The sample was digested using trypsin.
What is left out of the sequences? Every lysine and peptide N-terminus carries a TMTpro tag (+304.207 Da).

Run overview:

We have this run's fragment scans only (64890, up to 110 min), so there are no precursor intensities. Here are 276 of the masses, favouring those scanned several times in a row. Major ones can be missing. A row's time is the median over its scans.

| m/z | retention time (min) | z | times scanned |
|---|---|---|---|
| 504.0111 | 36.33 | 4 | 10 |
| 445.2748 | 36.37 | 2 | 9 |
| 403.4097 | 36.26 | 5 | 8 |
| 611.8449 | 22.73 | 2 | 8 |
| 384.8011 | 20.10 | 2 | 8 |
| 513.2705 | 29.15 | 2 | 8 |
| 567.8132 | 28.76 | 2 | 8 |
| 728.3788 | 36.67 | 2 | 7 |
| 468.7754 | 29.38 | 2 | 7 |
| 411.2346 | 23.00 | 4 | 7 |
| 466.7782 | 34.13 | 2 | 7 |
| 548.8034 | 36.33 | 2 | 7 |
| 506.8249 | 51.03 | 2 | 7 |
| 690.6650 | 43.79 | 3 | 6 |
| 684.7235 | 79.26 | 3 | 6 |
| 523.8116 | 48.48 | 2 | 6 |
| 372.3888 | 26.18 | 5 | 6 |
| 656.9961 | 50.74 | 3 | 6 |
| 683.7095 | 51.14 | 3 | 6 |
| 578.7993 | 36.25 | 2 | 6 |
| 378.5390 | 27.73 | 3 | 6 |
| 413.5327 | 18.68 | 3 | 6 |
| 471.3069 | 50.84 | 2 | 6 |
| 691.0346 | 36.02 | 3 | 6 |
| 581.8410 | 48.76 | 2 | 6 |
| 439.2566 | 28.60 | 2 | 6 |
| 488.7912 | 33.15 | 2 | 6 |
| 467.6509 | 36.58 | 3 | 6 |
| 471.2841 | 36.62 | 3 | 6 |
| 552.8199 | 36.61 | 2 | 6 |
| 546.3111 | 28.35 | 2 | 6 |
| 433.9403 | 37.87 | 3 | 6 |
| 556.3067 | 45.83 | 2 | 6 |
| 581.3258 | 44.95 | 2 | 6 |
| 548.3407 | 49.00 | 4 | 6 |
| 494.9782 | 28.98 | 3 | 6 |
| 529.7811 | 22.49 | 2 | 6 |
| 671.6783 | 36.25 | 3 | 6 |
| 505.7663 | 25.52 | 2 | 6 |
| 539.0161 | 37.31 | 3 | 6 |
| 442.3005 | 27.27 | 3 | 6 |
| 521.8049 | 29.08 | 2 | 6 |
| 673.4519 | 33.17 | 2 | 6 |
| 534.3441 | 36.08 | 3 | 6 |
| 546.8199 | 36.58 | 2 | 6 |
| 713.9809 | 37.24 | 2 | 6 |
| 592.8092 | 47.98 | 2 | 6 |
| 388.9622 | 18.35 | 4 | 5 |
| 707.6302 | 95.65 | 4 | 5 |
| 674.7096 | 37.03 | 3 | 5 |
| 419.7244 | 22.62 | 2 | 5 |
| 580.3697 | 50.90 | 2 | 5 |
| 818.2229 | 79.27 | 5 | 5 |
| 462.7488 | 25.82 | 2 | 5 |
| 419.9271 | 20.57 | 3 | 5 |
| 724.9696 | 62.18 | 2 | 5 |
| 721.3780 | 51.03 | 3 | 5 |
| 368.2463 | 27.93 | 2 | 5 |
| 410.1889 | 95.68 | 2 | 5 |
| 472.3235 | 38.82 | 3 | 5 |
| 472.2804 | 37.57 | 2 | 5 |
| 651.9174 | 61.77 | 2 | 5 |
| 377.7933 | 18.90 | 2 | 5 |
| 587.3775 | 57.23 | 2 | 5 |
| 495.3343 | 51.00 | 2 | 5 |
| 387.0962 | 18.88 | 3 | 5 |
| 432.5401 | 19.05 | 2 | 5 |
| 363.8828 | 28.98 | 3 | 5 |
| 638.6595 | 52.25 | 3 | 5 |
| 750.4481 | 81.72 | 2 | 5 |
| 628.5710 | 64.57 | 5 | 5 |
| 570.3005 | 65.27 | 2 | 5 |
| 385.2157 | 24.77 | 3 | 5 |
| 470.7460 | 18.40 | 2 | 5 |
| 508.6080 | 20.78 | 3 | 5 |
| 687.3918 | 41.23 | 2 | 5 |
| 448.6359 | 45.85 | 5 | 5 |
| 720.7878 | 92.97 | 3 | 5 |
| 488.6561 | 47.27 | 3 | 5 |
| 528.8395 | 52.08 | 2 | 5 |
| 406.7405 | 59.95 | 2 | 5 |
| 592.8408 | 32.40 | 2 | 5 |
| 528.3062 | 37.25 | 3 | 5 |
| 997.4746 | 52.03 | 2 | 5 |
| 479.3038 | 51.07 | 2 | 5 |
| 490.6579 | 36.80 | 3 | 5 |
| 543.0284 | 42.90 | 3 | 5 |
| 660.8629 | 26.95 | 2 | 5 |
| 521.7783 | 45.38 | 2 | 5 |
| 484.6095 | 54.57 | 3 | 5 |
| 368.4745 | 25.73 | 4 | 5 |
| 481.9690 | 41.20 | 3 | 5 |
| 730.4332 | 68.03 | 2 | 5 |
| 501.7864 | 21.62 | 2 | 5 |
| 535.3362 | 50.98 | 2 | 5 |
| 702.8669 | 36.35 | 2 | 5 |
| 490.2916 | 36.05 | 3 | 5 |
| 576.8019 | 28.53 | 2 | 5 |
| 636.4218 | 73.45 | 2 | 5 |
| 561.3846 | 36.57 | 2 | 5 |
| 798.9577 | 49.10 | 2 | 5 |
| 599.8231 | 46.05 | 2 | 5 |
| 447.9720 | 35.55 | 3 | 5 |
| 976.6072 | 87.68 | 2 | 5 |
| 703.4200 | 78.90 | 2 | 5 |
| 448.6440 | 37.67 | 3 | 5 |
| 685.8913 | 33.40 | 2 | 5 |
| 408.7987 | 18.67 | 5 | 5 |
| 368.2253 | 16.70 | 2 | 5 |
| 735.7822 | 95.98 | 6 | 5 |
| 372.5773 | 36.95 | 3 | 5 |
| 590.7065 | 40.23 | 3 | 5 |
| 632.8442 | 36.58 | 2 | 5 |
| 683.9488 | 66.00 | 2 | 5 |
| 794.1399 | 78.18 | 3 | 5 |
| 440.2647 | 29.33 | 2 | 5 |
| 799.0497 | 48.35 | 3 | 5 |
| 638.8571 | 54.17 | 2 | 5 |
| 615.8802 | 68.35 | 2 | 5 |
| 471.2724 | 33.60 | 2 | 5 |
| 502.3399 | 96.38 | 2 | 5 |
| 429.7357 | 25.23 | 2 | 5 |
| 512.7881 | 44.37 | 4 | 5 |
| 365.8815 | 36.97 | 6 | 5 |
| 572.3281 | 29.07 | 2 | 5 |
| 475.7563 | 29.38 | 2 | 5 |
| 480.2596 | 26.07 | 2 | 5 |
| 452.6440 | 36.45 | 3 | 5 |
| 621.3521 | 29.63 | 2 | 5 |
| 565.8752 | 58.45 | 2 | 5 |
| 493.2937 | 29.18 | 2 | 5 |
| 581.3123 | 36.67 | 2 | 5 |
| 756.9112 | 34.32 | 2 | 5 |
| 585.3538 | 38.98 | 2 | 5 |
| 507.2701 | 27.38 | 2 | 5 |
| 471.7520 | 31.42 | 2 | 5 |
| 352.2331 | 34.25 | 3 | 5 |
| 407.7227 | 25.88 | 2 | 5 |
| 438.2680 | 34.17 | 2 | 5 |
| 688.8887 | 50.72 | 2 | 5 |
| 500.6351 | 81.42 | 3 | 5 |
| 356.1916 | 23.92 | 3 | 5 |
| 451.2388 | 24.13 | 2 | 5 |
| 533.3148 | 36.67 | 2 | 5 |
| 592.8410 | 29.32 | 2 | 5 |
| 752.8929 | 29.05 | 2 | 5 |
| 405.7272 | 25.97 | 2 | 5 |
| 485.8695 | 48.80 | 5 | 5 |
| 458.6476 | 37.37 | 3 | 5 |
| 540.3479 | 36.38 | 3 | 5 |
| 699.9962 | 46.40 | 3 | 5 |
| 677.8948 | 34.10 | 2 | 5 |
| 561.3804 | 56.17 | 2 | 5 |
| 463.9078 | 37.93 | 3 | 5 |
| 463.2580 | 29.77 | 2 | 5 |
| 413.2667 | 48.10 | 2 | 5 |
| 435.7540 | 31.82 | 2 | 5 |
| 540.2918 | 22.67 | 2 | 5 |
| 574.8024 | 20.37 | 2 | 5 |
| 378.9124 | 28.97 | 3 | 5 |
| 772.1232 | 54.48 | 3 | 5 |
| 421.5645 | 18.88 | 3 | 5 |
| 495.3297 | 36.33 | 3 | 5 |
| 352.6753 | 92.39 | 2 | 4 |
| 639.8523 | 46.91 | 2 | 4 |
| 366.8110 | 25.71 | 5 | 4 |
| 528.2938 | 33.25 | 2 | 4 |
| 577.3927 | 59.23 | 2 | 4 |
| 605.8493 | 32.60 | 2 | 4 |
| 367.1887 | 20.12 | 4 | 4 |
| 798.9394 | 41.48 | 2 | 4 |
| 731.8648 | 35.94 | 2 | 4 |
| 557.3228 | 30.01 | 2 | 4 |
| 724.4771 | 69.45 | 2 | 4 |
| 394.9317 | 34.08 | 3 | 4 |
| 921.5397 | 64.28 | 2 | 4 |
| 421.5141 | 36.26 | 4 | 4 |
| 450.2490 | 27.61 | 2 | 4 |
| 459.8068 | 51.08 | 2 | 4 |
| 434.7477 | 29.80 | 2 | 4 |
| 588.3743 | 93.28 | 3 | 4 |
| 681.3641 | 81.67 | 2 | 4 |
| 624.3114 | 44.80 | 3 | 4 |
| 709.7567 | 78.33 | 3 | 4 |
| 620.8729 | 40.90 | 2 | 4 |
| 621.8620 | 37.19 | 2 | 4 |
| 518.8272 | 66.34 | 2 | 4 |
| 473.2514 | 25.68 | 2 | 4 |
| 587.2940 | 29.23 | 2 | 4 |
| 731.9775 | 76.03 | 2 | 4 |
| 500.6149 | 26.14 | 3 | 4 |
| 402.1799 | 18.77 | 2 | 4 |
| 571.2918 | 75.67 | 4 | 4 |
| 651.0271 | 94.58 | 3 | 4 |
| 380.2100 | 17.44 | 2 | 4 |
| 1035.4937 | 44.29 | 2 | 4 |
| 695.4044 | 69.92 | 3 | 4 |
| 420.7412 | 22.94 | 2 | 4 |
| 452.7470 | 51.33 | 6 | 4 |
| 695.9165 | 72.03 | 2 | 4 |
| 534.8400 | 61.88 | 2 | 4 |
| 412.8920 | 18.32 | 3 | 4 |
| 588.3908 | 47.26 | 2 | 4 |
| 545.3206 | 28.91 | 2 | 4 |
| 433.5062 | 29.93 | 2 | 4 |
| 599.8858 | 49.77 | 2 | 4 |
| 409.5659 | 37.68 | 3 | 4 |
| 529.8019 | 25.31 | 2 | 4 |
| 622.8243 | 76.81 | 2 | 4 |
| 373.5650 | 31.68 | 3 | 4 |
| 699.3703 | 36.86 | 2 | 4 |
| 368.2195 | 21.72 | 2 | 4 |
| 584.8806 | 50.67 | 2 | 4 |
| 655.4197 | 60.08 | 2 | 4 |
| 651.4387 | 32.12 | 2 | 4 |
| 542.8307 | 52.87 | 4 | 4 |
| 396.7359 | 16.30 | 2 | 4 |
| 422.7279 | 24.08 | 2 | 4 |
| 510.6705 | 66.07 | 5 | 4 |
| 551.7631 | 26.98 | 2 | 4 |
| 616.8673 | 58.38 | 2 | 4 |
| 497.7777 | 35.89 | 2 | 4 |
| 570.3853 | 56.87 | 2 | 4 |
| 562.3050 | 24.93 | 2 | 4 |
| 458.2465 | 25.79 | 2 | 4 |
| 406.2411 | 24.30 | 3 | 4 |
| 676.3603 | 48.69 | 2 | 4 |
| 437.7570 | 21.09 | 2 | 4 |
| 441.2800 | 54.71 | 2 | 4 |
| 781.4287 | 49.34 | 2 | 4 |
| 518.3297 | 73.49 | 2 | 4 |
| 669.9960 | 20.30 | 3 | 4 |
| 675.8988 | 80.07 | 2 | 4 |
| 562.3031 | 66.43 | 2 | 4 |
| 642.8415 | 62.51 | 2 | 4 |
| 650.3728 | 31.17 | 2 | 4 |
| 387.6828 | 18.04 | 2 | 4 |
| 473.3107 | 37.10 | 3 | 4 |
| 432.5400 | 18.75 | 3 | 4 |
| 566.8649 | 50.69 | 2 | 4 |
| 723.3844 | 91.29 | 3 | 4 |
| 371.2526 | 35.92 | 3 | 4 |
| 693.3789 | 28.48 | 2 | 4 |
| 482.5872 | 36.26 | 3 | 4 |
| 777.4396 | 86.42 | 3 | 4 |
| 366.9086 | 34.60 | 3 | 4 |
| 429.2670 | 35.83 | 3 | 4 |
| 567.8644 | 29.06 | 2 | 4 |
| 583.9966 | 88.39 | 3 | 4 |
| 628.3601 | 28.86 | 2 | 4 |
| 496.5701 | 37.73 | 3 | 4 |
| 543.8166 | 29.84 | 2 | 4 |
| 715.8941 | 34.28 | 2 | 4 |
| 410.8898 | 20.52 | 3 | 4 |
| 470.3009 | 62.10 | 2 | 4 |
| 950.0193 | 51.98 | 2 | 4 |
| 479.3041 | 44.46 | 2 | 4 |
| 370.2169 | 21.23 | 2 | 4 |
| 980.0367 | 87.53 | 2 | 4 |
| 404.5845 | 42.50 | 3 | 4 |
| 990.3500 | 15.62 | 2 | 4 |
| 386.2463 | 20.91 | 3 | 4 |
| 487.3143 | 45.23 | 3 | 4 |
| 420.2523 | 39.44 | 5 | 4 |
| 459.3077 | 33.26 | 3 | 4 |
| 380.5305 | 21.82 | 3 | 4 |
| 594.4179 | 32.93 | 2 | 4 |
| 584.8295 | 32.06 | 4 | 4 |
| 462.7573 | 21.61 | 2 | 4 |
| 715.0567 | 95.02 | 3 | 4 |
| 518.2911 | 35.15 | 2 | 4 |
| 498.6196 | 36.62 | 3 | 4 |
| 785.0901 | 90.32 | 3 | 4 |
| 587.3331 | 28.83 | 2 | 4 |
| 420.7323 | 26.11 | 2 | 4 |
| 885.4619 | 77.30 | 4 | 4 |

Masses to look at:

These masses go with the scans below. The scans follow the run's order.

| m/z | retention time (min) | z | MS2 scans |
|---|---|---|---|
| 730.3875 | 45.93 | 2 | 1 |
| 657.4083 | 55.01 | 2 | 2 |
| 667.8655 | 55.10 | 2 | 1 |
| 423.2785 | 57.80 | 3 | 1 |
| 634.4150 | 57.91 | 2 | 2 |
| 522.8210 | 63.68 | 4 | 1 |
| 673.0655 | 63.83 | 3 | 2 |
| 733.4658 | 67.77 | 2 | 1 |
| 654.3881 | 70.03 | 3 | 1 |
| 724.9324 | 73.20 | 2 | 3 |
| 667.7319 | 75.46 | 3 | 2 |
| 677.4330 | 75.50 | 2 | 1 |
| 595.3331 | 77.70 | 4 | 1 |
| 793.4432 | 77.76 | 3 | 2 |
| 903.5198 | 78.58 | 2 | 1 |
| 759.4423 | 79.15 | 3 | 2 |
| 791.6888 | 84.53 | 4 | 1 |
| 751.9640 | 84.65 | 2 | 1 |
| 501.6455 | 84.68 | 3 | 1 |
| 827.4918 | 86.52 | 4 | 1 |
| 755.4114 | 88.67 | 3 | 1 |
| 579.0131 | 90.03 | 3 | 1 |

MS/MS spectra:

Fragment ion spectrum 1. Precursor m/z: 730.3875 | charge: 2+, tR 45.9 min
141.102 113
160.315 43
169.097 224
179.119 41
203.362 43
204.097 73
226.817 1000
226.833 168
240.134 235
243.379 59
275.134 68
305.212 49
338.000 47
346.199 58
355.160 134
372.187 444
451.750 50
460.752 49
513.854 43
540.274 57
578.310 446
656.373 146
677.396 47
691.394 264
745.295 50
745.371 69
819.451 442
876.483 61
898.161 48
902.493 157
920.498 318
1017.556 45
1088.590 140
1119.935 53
Sequences that fit:
1. SADIQTPAPAAN (99%)
Fragment assignments: 578.31 b_3, 372.19 y_4, 819.45 b_5, 920.50 b_6, 691.39 b_4, 240.13 internal APA, 169.10 internal PA, 902.49 b_6-H2O, 1088.59 b_8, 355.16 y_4-NH3, 141.10 internal PA-CO, 204.10 y_2, 275.13 y_3, 540.27 y_6, 305.21 whole tag, 1017.56 b_7

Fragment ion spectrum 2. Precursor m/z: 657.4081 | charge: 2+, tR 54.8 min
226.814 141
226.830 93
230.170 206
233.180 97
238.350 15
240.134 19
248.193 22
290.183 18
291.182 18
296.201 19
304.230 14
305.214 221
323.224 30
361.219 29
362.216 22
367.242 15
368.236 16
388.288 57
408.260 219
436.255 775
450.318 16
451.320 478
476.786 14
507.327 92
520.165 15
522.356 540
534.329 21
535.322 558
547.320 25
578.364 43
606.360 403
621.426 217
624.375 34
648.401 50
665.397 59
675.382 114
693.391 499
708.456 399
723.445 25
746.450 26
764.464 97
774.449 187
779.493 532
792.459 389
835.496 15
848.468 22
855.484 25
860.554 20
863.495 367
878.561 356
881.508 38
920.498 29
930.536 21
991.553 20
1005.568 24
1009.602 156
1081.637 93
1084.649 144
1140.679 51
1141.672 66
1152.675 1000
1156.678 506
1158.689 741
Sequences that fit:
1. MVASVAK (99%)
Fragment assignments: 436.26 b_1, 535.32 b_2, 522.36 y_2, 779.49 y_5, 693.39 b_4, 451.32 y_1, 606.36 b_3, 708.46 y_4, 792.46 b_5, 863.50 b_6, 878.56 y_6, 305.21 whole tag, 408.26 a_1, 621.43 y_3, 774.45 b_5-H2O, 675.38 b_4-H2O, 764.46 a_5, 507.33 a_2, 665.40 a_4, 648.40 p-H2O^2+, 578.36 a_3, 860.55 y_6-H2O, 835.50 a_6

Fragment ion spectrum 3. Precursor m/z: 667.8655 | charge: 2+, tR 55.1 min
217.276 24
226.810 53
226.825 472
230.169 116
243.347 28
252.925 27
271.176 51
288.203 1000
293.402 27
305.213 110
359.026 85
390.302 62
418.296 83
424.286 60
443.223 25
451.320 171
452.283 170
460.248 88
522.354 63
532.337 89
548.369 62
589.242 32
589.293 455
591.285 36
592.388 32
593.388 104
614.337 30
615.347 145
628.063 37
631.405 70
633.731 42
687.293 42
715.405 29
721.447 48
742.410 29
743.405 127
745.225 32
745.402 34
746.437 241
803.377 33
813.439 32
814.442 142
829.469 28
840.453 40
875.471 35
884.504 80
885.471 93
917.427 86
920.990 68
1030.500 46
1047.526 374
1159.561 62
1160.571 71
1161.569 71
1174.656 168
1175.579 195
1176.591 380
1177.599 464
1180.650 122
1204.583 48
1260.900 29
Sequences that fit:
1. LNVDEGDLR (99%)
Fragment assignments: 288.20 y_2, 589.29 y_5, 1047.53 b_7, 746.44 b_4, 305.21 whole tag, 532.34 b_2, 460.25 y_4, 917.43 y_8, 418.30 b_1, 631.41 b_3, 390.30 a_1, 271.18 y_2-NH3, 1030.50 b_7-NH3, 687.29 y_6-NH3, 875.47 b_5, 803.38 y_7, 443.22 y_4-NH3

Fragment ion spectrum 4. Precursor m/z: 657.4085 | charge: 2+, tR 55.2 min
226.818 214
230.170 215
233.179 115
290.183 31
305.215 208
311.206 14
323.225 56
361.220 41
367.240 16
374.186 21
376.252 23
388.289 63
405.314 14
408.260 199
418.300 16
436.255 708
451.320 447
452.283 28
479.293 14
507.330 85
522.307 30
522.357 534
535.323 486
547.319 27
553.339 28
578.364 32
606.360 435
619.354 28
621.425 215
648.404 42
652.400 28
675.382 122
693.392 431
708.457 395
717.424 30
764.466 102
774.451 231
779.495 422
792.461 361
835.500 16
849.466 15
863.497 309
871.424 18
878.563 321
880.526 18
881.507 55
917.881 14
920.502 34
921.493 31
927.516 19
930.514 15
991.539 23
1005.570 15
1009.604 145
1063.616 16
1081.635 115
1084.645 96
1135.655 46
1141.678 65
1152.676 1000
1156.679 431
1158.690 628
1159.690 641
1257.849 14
Same precursor as scan 2 and at about the same time. Recurring here: that scan's b_5, b_6, y_1, y_2, y_3, y_4, y_5 and y_6.
Sequences that fit:
1. MVASVAK (99%)
Fragment assignments: 436.26 b_1, 522.36 y_2, 535.32 b_2, 451.32 y_1, 606.36 b_3, 693.39 b_4, 779.50 y_5, 708.46 y_4, 792.46 b_5, 878.56 y_6, 863.50 b_6, 774.45 b_5-H2O, 621.43 y_3, 305.22 whole tag, 408.26 a_1, 675.38 b_4-H2O, 764.47 a_5, 507.33 a_2, 648.40 p-H2O^2+, 578.36 a_3, 835.50 a_6

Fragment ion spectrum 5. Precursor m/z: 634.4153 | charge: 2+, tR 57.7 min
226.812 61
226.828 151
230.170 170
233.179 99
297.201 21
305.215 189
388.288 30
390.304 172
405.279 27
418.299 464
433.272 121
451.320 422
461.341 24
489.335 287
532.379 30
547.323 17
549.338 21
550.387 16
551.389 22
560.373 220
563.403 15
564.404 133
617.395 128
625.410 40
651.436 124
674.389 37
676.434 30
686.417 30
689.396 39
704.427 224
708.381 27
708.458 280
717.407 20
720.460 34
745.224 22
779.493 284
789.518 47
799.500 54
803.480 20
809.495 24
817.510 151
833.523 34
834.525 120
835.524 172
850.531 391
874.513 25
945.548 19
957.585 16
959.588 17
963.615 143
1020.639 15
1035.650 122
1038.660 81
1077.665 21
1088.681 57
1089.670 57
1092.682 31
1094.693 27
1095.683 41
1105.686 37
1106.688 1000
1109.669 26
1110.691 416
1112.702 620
Sequences that fit:
1. LAAGSLK (99%)
Fragment assignments: 418.30 b_1, 451.32 y_1, 850.53 y_6, 489.34 b_2, 779.49 y_5, 708.46 y_4, 704.43 b_5, 560.37 b_3, 305.22 whole tag, 390.30 a_1, 817.51 b_6, 564.40 y_2, 617.40 b_4, 651.44 y_3, 799.50 b_6-H2O, 789.52 a_6, 625.41 p-H2O^2+, 686.42 b_5-H2O, 532.38 a_3, 676.43 a_5, 461.34 a_2

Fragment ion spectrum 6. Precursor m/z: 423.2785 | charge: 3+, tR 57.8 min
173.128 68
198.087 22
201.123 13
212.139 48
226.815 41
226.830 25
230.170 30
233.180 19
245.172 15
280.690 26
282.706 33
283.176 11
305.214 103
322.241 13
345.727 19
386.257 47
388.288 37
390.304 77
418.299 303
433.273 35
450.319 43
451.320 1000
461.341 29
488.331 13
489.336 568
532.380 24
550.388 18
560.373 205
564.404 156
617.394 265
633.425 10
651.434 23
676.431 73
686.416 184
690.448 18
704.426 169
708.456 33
Same neutral mass as scan 5, at another charge and at about the same time. The peaks in common include that scan's b_2, b_3, b_4, b_5, y_1, y_2, y_3 and y_4.
Sequences that fit:
1. LAAGSLK (99%)
Fragment assignments: 451.32 y_1, 489.34 b_2, 418.30 b_1, 617.39 b_4, 560.37 b_3, 686.42 b_5-H2O, 704.43 b_5, 564.40 y_2, 305.21 whole tag, 390.30 a_1, 676.43 a_5, 173.13 internal SL-CO, 282.71 y_2^2+, 708.46 y_4, 461.34 a_2, 532.38 a_3, 651.43 y_3, 345.73 y_4-H2O^2+, 690.45 y_4-H2O, 201.12 internal SL, 633.43 y_3-H2O

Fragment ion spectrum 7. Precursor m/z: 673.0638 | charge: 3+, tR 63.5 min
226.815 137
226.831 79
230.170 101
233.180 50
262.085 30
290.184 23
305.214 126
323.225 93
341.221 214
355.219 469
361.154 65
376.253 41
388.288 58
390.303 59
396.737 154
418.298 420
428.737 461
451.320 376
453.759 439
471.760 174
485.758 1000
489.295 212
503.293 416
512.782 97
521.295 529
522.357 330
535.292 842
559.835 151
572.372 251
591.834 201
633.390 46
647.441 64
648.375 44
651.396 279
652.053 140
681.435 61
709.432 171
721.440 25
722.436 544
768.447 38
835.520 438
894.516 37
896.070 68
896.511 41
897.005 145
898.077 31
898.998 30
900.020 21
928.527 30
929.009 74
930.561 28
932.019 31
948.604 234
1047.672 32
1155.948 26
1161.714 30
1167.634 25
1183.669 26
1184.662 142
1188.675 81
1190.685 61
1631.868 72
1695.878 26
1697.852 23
Sequences that fit:
1. LPGHM[Oxidation]NVLLAEAK (99%)
Fragment assignments: 485.76 b_6^2+, 535.29 b_7^2+, 722.44 y_4, 355.22 b_4^2+, 428.74 b_5^2+, 835.52 y_5, 418.30 b_1, 451.32 y_1, 522.36 y_2, 651.40 y_3, 572.37 b_3, 948.60 y_6, 591.83 b_8^2+, 709.43 b_4, 305.21 whole tag, 361.15 internal M[Oxidation]NV, 681.44 a_4, 390.30 a_1, 633.39 y_3-H2O, 648.38 b_9^2+, 1047.67 y_7, 262.09 internal M[Oxidation]N, 1161.71 y_8

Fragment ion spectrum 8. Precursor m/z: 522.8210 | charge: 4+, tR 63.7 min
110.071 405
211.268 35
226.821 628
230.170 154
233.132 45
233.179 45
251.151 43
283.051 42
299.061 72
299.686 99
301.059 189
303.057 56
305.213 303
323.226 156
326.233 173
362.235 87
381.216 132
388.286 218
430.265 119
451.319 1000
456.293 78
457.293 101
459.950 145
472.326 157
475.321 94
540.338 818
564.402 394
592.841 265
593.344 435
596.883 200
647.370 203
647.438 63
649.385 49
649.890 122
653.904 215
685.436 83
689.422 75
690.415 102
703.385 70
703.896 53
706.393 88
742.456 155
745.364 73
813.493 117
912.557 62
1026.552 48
Sequences that fit:
1. GIGDKINAM[Oxidation]LK (99%)
Fragment assignments: 451.32 y_1, 540.34 b_5^2+, 564.40 y_2, 305.21 whole tag, 653.90 b_7^2+, 647.37 b_4, 596.88 b_6^2+, 475.32 b_2, 362.24 b_1, 689.42 b_8^2+, 647.44 y_3-CH4SO

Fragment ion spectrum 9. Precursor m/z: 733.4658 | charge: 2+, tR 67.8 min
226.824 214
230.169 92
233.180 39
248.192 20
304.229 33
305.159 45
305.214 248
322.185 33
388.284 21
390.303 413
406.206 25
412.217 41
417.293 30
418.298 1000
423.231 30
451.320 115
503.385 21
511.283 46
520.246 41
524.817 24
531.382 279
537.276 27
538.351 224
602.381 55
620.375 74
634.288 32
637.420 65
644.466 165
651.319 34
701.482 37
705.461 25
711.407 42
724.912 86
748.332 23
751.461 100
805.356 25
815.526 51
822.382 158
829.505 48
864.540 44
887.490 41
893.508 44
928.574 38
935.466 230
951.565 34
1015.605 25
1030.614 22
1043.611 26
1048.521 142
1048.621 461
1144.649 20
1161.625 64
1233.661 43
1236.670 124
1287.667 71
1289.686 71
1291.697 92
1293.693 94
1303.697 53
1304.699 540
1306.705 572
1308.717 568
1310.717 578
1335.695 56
Sequences that fit:
1. IPSINVSK (99%)
Fragment assignments: 418.30 b_1, 1048.62 y_7, 390.30 a_1, 305.21 whole tag, 538.35 y_2, 451.32 y_1, 751.46 y_4, 637.42 y_3, 602.38 b_3, 829.51 b_5, 511.28 internal PSINV, 864.54 y_5, 412.22 internal PSIN, 928.57 b_6, 951.57 y_6, 1015.61 b_7, 524.82 y_7^2+, 1030.61 y_7-H2O
Likely interfering peptide: LIIGNNNTFR [z=2] - 322.19 y_2, 423.23 y_3, 531.38 b_2, 537.28 y_4, 644.47 b_3, 651.32 y_5, 701.48 b_4, 815.53 b_5, 822.38 y_7, 935.47 y_8, 1043.61 b_7

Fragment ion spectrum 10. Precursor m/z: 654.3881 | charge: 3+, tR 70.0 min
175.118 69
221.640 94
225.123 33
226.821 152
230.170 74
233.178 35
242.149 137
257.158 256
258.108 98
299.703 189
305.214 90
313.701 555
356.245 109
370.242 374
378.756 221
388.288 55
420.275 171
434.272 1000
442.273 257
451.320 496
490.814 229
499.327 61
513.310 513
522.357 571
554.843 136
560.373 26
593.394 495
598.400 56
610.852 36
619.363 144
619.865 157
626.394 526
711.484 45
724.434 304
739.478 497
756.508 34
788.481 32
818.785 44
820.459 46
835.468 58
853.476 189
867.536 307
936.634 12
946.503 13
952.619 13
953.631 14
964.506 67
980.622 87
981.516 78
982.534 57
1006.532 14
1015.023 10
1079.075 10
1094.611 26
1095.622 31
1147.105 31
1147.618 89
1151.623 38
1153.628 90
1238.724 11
Sequences that fit:
1. HALLQIQEMAAK (99%)
Fragment assignments: 434.27 b_5^2+, 522.36 y_2, 313.70 b_3^2+, 626.39 b_3, 513.31 b_2, 739.48 b_4, 451.32 y_1, 593.39 y_3, 370.24 b_4^2+, 867.54 b_5, 724.43 y_4, 442.27 b_1, 257.16 b_2^2+, 490.81 b_6^2+, 853.48 y_5, 619.87 b_8^2+ iso1, 619.36 b_8^2+, 242.15 internal LQ, 554.84 b_7^2+, 258.11 internal QE, 221.64 b_1^2+, 305.21 whole tag, 980.62 b_6, 964.51 y_6-NH3, 835.47 y_5-H2O, 598.40 a_3, 711.48 a_4, 610.85 b_8-NH3^2+, 1095.62 y_7 iso1, 1094.61 y_7, 953.63 a_6 iso1, 952.62 a_6

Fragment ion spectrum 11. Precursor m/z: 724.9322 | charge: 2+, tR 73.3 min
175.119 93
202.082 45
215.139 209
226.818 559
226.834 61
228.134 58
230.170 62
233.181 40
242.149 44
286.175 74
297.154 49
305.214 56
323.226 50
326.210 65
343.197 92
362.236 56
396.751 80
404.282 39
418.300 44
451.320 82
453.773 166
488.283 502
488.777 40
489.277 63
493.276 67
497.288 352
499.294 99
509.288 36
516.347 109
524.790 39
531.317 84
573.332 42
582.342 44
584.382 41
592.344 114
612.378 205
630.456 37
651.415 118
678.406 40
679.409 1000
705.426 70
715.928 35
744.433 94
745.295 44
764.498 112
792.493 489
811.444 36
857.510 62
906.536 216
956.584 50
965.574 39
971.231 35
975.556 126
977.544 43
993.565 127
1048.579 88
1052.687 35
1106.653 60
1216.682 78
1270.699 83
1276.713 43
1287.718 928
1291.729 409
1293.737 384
Sequences that fit:
1. GMVLTGGGALLR (90%)
Fragment assignments: 592.34 b_3, 744.43 y_8, 175.12 y_1, 1048.58 b_9, 705.43 b_4, 493.28 b_2, 857.51 y_9, 362.24 b_1, 305.21 whole tag, 956.58 y_10, 977.54 b_8, 715.93 p-H2O^2+

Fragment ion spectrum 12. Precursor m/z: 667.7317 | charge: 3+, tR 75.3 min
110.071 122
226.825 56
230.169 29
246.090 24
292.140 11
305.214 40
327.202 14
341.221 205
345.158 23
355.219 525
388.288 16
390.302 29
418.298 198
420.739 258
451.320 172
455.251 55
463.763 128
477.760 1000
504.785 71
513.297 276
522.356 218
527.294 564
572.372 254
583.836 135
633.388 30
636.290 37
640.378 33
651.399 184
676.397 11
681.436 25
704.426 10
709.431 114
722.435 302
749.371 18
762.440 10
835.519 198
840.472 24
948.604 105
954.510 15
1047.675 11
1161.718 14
Compared with scan 7, the neutral mass is about 16.00 Da lighter. The peaks in common include that scan's y_1, y_2, y_3, y_4, y_5, y_6, y_7 and y_8. Moved by the same mass, divided by the ion's charge: that scan's b_5^2+ to 420.74, b_6^2+ to 477.76, b_7^2+ to 527.29, b_8^2+ to 583.84, b_9^2+ to 640.38.
Sequences that fit:
1. LPGHMNVLLAEAK (99%)
Fragment assignments: 477.76 b_6^2+, 527.29 b_7^2+, 355.22 b_4^2+, 722.44 y_4, 420.74 b_5^2+, 572.37 b_3, 522.36 y_2, 835.52 y_5, 418.30 b_1, 651.40 y_3, 451.32 y_1, 583.84 b_8^2+, 110.07 H immonium, 709.43 b_4, 948.60 y_6, 305.21 whole tag, 636.29 internal PGHMNV, 640.38 b_9^2+, 633.39 y_3-H2O, 390.30 a_1, 681.44 a_4, 246.09 internal MN, 840.47 b_5, 345.16 internal MNV, 954.51 b_6, 1161.72 y_8, 327.20 internal NVL, 292.14 internal PGH, 1047.68 y_7, 704.43 y_4-H2O

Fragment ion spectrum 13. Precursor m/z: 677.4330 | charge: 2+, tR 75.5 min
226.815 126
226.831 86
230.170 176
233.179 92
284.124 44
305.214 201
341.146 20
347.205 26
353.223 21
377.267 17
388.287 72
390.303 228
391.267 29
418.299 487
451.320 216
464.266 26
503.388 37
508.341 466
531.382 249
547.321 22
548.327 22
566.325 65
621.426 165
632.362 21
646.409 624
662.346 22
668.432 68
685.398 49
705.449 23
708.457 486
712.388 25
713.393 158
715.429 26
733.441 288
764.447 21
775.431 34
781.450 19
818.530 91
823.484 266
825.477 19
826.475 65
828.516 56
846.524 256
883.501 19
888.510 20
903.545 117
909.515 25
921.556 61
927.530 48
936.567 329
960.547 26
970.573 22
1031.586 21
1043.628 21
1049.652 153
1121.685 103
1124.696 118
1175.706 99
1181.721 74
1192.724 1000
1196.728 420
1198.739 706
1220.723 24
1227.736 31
Sequences that fit:
1. LLDSLGK (99%)
Fragment assignments: 646.41 b_3, 418.30 b_1, 708.46 y_4, 508.34 y_2, 936.57 y_6, 733.44 b_4, 823.48 y_5, 846.52 b_5, 531.38 b_2, 390.30 a_1, 451.32 y_1, 305.21 whole tag, 621.43 y_3, 903.55 b_6, 818.53 a_5, 668.43 p-H2O^2+, 828.52 b_5-H2O, 503.39 a_2, 715.43 b_4-H2O, 705.45 a_4

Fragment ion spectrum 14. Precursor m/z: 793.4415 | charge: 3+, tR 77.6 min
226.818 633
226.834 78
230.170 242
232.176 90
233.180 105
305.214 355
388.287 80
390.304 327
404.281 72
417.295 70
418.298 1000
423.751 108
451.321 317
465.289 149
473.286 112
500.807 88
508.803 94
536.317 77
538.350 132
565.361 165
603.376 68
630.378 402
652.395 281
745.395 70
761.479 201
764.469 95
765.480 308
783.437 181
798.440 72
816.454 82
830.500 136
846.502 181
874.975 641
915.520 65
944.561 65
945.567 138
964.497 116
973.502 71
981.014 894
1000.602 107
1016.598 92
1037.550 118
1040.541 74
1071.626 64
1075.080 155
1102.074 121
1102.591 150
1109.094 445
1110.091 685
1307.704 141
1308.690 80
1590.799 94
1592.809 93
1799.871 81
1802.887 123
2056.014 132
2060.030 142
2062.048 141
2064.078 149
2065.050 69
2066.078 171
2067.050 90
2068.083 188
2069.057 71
Sequences that fit:
1. LPDWVRPAVQESMNK (98%)
Fragment assignments: 418.30 b_1, 981.01 y_14^2+, 874.98 y_12^2+, 630.38 b_3, 305.21 whole tag, 390.30 a_1, 451.32 y_1, 783.44 y_4, 565.36 y_2, 1307.70 y_9, 964.50 b_14^2+, 816.45 b_4, 536.32 b_6^2+, 1040.54 y_6, 798.44 b_11^2+, 915.52 b_5, 1071.63 b_6

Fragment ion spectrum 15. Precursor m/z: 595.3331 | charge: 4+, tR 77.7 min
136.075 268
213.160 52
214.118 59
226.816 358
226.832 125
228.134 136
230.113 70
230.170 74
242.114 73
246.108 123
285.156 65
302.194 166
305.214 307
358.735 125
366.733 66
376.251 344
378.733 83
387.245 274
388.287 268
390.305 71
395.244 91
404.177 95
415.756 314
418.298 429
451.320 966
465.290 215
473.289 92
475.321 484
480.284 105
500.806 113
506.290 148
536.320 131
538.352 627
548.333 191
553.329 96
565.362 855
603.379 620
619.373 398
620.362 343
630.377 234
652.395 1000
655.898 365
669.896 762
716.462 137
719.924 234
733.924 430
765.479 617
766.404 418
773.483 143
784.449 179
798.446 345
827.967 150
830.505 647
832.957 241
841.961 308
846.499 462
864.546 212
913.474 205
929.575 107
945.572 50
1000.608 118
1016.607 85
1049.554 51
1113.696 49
The same neutral mass as scan 14, in a different charge state and at about the same time. Shared peaks include that scan's b_1, b_3, b_6^2+, b_11^2+, y_1 and y_2.
Sequences that fit:
1. LPDWVRPAVQESMNK (99%)
Fragment assignments: 451.32 y_1, 565.36 y_2, 669.90 b_9^2+, 733.92 b_10^2+, 418.30 b_1, 766.40 y_4-NH3, 798.45 b_11^2+, 620.36 b_8^2+, 841.96 b_12^2+, 305.21 whole tag, 832.96 b_12-H2O^2+, 630.38 b_3, 548.33 y_2-NH3, 536.32 b_6^2+, 390.31 a_1

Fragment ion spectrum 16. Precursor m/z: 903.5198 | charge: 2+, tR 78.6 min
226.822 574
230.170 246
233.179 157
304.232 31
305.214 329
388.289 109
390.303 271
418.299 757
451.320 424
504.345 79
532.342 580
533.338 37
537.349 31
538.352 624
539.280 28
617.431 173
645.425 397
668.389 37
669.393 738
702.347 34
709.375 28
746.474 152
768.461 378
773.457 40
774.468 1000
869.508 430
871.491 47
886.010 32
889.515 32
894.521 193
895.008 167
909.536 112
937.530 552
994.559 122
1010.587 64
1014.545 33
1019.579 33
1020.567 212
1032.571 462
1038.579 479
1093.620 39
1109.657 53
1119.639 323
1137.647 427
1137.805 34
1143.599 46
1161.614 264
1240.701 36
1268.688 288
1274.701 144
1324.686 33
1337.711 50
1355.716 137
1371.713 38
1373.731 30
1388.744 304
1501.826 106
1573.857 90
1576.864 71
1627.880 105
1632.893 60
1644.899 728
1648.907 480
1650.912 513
Sequences that fit:
1. LNLEYTVMSK (99%)
Fragment assignments: 774.47 b_4, 418.30 b_1, 669.39 y_3, 538.35 y_2, 532.34 b_2, 937.53 b_5, 1038.58 b_6, 1032.57 y_6, 869.51 y_5, 1137.65 b_7, 451.32 y_1, 645.43 b_3, 768.46 y_4, 305.21 whole tag, 1119.64 b_7-H2O, 1388.74 y_9, 1268.69 b_8, 390.30 a_1, 1161.61 y_7, 1020.57 b_6-H2O, 894.52 p-H2O^2+, 617.43 a_3, 895.01 p-NH3^2+, 746.47 a_4, 1274.70 y_8, 1355.72 b_9, 909.54 a_5, 504.35 a_2, 1010.59 a_6, 1109.66 a_7, 1337.71 b_9-H2O, 1143.60 y_7-H2O, 1371.71 y_9-NH3, 1240.70 a_8

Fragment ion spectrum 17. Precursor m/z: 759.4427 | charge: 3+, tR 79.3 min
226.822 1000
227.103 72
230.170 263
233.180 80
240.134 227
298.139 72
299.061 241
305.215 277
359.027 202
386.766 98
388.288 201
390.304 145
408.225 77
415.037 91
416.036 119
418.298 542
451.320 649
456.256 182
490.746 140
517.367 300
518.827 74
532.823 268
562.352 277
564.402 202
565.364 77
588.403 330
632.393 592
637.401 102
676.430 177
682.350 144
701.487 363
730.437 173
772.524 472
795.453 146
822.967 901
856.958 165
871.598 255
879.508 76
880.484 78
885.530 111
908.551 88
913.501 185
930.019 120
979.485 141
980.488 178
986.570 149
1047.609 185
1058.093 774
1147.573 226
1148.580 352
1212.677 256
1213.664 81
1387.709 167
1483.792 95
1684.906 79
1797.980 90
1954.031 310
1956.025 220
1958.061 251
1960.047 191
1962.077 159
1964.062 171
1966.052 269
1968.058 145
Sequences that fit:
1. IVDYLRPETGTYLK (99%)
Fragment assignments: 822.97 y_11^2+, 451.32 y_1, 632.39 b_3, 418.30 b_1, 517.37 b_2, 305.22 whole tag, 532.82 b_6^2+, 1212.68 y_8, 564.40 y_2, 1047.61 b_6-NH3, 913.50 b_13^2+, 856.96 b_12^2+, 986.57 y_6, 795.45 b_4, 390.30 a_1, 930.02 y_13^2+, 885.53 y_5, 908.55 b_5, 880.48 y_12^2+

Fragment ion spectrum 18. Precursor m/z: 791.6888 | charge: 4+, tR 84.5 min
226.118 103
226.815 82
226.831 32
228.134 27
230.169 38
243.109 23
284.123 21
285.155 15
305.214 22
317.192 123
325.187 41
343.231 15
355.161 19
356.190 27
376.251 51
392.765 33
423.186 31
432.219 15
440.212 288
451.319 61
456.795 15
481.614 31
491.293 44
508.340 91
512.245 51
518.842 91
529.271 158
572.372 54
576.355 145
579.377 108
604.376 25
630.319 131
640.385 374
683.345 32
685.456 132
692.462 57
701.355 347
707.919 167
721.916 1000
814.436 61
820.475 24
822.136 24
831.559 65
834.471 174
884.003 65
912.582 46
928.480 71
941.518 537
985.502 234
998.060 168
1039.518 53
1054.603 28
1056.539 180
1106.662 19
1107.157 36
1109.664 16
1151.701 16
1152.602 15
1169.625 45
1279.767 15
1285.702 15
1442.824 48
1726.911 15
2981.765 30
Sequences that fit:
1. WLKDQYPQVDLIAGNLATPDAAR (99%)
Fragment assignments: 721.92 b_6^2+, 941.52 b_10^2+, 640.39 b_5^2+, 701.36 y_7, 440.21 internal PQVD, 985.50 y_10, 1056.54 y_11, 834.47 b_8^2+, 998.06 b_11^2+, 529.27 y_5, 576.36 b_4^2+, 630.32 y_6, 317.19 y_3, 226.12 internal PQ, 518.84 b_3^2+, 928.48 y_9, 884.00 b_9^2+, 814.44 y_8, 1039.52 y_11-NH3, 512.25 y_5-NH3, 1442.82 b_6, 1169.63 y_12, 491.29 b_1, 325.19 internal PQV, 683.35 y_7-H2O, 1054.60 b_12^2+, 356.19 internal IAGN, 228.13 internal QV, 604.38 b_2, 243.11 internal AGN, 305.21 whole tag, 284.12 internal PDA, 355.16 internal PDAA, 1151.70 b_4, 432.22 y_4, 285.16 internal GNL, 1152.60 y_12-NH3, 1279.77 b_5

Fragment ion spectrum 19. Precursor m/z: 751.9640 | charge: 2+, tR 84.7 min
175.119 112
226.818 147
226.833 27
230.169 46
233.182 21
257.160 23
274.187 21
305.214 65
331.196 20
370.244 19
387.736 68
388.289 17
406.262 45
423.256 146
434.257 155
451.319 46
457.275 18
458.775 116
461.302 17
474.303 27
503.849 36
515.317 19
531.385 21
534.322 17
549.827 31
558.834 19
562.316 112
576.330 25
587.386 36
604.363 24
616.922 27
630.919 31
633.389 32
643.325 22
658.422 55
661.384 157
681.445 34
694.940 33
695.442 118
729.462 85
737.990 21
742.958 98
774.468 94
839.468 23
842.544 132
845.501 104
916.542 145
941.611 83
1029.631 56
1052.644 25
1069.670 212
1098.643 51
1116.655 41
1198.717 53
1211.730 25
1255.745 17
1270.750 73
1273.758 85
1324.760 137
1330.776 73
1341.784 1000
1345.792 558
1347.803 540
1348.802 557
Sequences that fit:
1. EQVLAAISLVR (99%)
Fragment assignments: 1069.67 y_10, 661.38 b_3, 434.26 b_1, 916.54 b_6, 842.54 y_8, 175.12 y_1, 562.32 b_2, 845.50 b_5, 742.96 p-H2O^2+, 774.47 b_4, 729.46 y_7, 941.61 y_9, 305.21 whole tag, 1029.63 b_7, 658.42 y_6, 1098.64 b_8-H2O, 406.26 a_1, 1116.66 b_8, 587.39 y_5, 633.39 a_3, 474.30 y_4, 1052.64 y_10-NH3, 1211.73 b_9-H2O, 257.16 y_2-NH3, 274.19 y_2, 370.24 y_3-NH3, 457.28 y_4-NH3, 534.32 a_2

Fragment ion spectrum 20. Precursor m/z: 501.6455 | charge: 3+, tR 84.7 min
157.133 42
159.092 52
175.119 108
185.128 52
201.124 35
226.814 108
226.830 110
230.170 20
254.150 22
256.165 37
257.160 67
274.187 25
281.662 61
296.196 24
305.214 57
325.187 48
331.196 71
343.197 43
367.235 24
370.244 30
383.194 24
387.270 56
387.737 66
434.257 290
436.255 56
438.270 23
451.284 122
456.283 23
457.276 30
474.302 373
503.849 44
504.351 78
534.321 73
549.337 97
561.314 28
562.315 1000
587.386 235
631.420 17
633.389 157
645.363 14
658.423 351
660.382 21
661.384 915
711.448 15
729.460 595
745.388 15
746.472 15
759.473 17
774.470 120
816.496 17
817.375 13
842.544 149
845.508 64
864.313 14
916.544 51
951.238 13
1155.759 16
Same neutral mass as scan 19, at another charge and at about the same time. Shared peaks include that scan's b_6, y_1, y_2, y_4, y_5, y_6, y_7 and y_8.
Sequences that fit:
1. EQVLAAISLVR (99%)
Fragment assignments: 562.32 b_2, 661.38 b_3, 729.46 y_7, 474.30 y_4, 658.42 y_6, 434.26 b_1, 587.39 y_5, 633.39 a_3, 842.54 y_8, 774.47 b_4, 175.12 y_1, 534.32 a_2, 257.16 y_2-NH3, 845.51 b_5, 305.21 whole tag, 387.27 y_3, 185.13 internal LA, 916.54 b_6, 343.20 internal AAIS, 157.13 internal LA-CO, 256.17 internal LAA, 201.12 internal IS, 457.28 y_4-NH3, 370.24 y_3-NH3, 274.19 y_2, 746.47 a_4, 711.45 y_7-H2O

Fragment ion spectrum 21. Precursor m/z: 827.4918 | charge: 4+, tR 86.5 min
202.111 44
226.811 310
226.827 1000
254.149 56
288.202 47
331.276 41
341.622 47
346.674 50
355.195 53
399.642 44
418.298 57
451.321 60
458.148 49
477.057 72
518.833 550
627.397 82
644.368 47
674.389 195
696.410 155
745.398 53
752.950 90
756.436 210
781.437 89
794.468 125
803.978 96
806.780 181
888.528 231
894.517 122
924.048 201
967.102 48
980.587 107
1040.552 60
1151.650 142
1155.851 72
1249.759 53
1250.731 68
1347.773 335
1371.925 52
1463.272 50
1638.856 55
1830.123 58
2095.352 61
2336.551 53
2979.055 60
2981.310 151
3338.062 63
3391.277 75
Sequences that fit:
1. ADIKPGNSLTLGAIPVGTVIHNIELR (90%)
Fragment assignments: 518.83 b_4^2+, 1347.77 y_12, 888.53 b_12^2+, 924.05 b_13^2+, 674.39 y_12^2+, 696.41 b_8^2+, 1151.65 y_10, 794.47 b_10-H2O^2+, 894.52 y_7, 980.59 b_14^2+, 752.95 b_9^2+, 781.44 y_6, 1250.73 y_11, 254.15 internal PVG, 355.20 internal PVGT, 644.37 y_5, 288.20 y_2

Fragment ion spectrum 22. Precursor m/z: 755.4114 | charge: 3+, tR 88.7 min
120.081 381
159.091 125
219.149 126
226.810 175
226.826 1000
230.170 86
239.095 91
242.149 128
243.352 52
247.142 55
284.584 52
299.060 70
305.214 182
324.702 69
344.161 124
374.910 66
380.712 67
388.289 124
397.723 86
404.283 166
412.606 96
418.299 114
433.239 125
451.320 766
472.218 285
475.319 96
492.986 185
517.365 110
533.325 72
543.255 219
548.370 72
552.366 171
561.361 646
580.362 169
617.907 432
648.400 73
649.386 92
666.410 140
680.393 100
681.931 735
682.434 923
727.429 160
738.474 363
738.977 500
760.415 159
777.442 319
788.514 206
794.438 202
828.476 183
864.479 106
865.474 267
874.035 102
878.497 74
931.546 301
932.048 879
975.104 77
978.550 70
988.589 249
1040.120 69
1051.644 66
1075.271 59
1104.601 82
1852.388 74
Sequences that fit:
1. LDFNALGSWQTFEK (99%)
Fragment assignments: 451.32 y_1, 120.08 F immonium, 865.47 b_5, 794.44 b_4, 828.48 y_4, 305.21 whole tag, 580.36 y_2, 727.43 y_3, 242.15 internal ALG, 159.09 W immonium, 418.30 b_1, 680.39 b_3, 1104.60 b_8-H2O, 533.33 b_2, 978.55 b_6

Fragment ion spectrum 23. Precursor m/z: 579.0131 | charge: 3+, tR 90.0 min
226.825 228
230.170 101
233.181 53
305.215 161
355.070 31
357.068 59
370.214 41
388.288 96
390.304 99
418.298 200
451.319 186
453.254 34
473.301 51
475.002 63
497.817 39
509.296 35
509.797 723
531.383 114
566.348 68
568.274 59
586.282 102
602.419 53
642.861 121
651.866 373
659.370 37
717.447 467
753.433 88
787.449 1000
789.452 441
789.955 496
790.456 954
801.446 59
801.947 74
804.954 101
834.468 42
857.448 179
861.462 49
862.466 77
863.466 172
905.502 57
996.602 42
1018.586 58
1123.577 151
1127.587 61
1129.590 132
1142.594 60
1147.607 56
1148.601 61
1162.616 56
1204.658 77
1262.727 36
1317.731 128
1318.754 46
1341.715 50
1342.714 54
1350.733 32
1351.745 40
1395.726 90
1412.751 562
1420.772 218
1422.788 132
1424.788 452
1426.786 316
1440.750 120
Sequences that fit: no reliable match

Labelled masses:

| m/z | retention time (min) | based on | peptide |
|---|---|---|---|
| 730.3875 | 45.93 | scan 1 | SADIQTPAPAAN |
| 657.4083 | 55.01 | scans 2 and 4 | MVASVAK |
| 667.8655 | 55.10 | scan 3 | LNVDEGDLR |
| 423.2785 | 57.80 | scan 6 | LAAGSLK |
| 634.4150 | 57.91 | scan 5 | LAAGSLK |
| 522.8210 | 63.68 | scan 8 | GIGDKINAM[Oxidation]LK |
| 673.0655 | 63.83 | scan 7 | LPGHM[Oxidation]NVLLAEAK |
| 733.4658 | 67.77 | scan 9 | IPSINVSK |
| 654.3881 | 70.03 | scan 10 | HALLQIQEMAAK |
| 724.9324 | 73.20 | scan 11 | GMVLTGGGALLR |
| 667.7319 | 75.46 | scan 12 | LPGHMNVLLAEAK |
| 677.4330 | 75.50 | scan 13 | LLDSLGK |
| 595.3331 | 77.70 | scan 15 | LPDWVRPAVQESMNK |
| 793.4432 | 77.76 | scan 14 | LPDWVRPAVQESMNK |
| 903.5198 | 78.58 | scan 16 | LNLEYTVMSK |
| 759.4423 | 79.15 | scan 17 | IVDYLRPETGTYLK |
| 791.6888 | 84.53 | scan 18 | WLKDQYPQVDLIAGNLATPDAAR |
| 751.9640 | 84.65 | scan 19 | EQVLAAISLVR |
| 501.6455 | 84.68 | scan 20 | EQVLAAISLVR |
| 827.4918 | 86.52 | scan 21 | ADIKPGNSLTLGAIPVGTVIHNIELR |
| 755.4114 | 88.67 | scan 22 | LDFNALGSWQTFEK |
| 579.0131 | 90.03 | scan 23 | no label |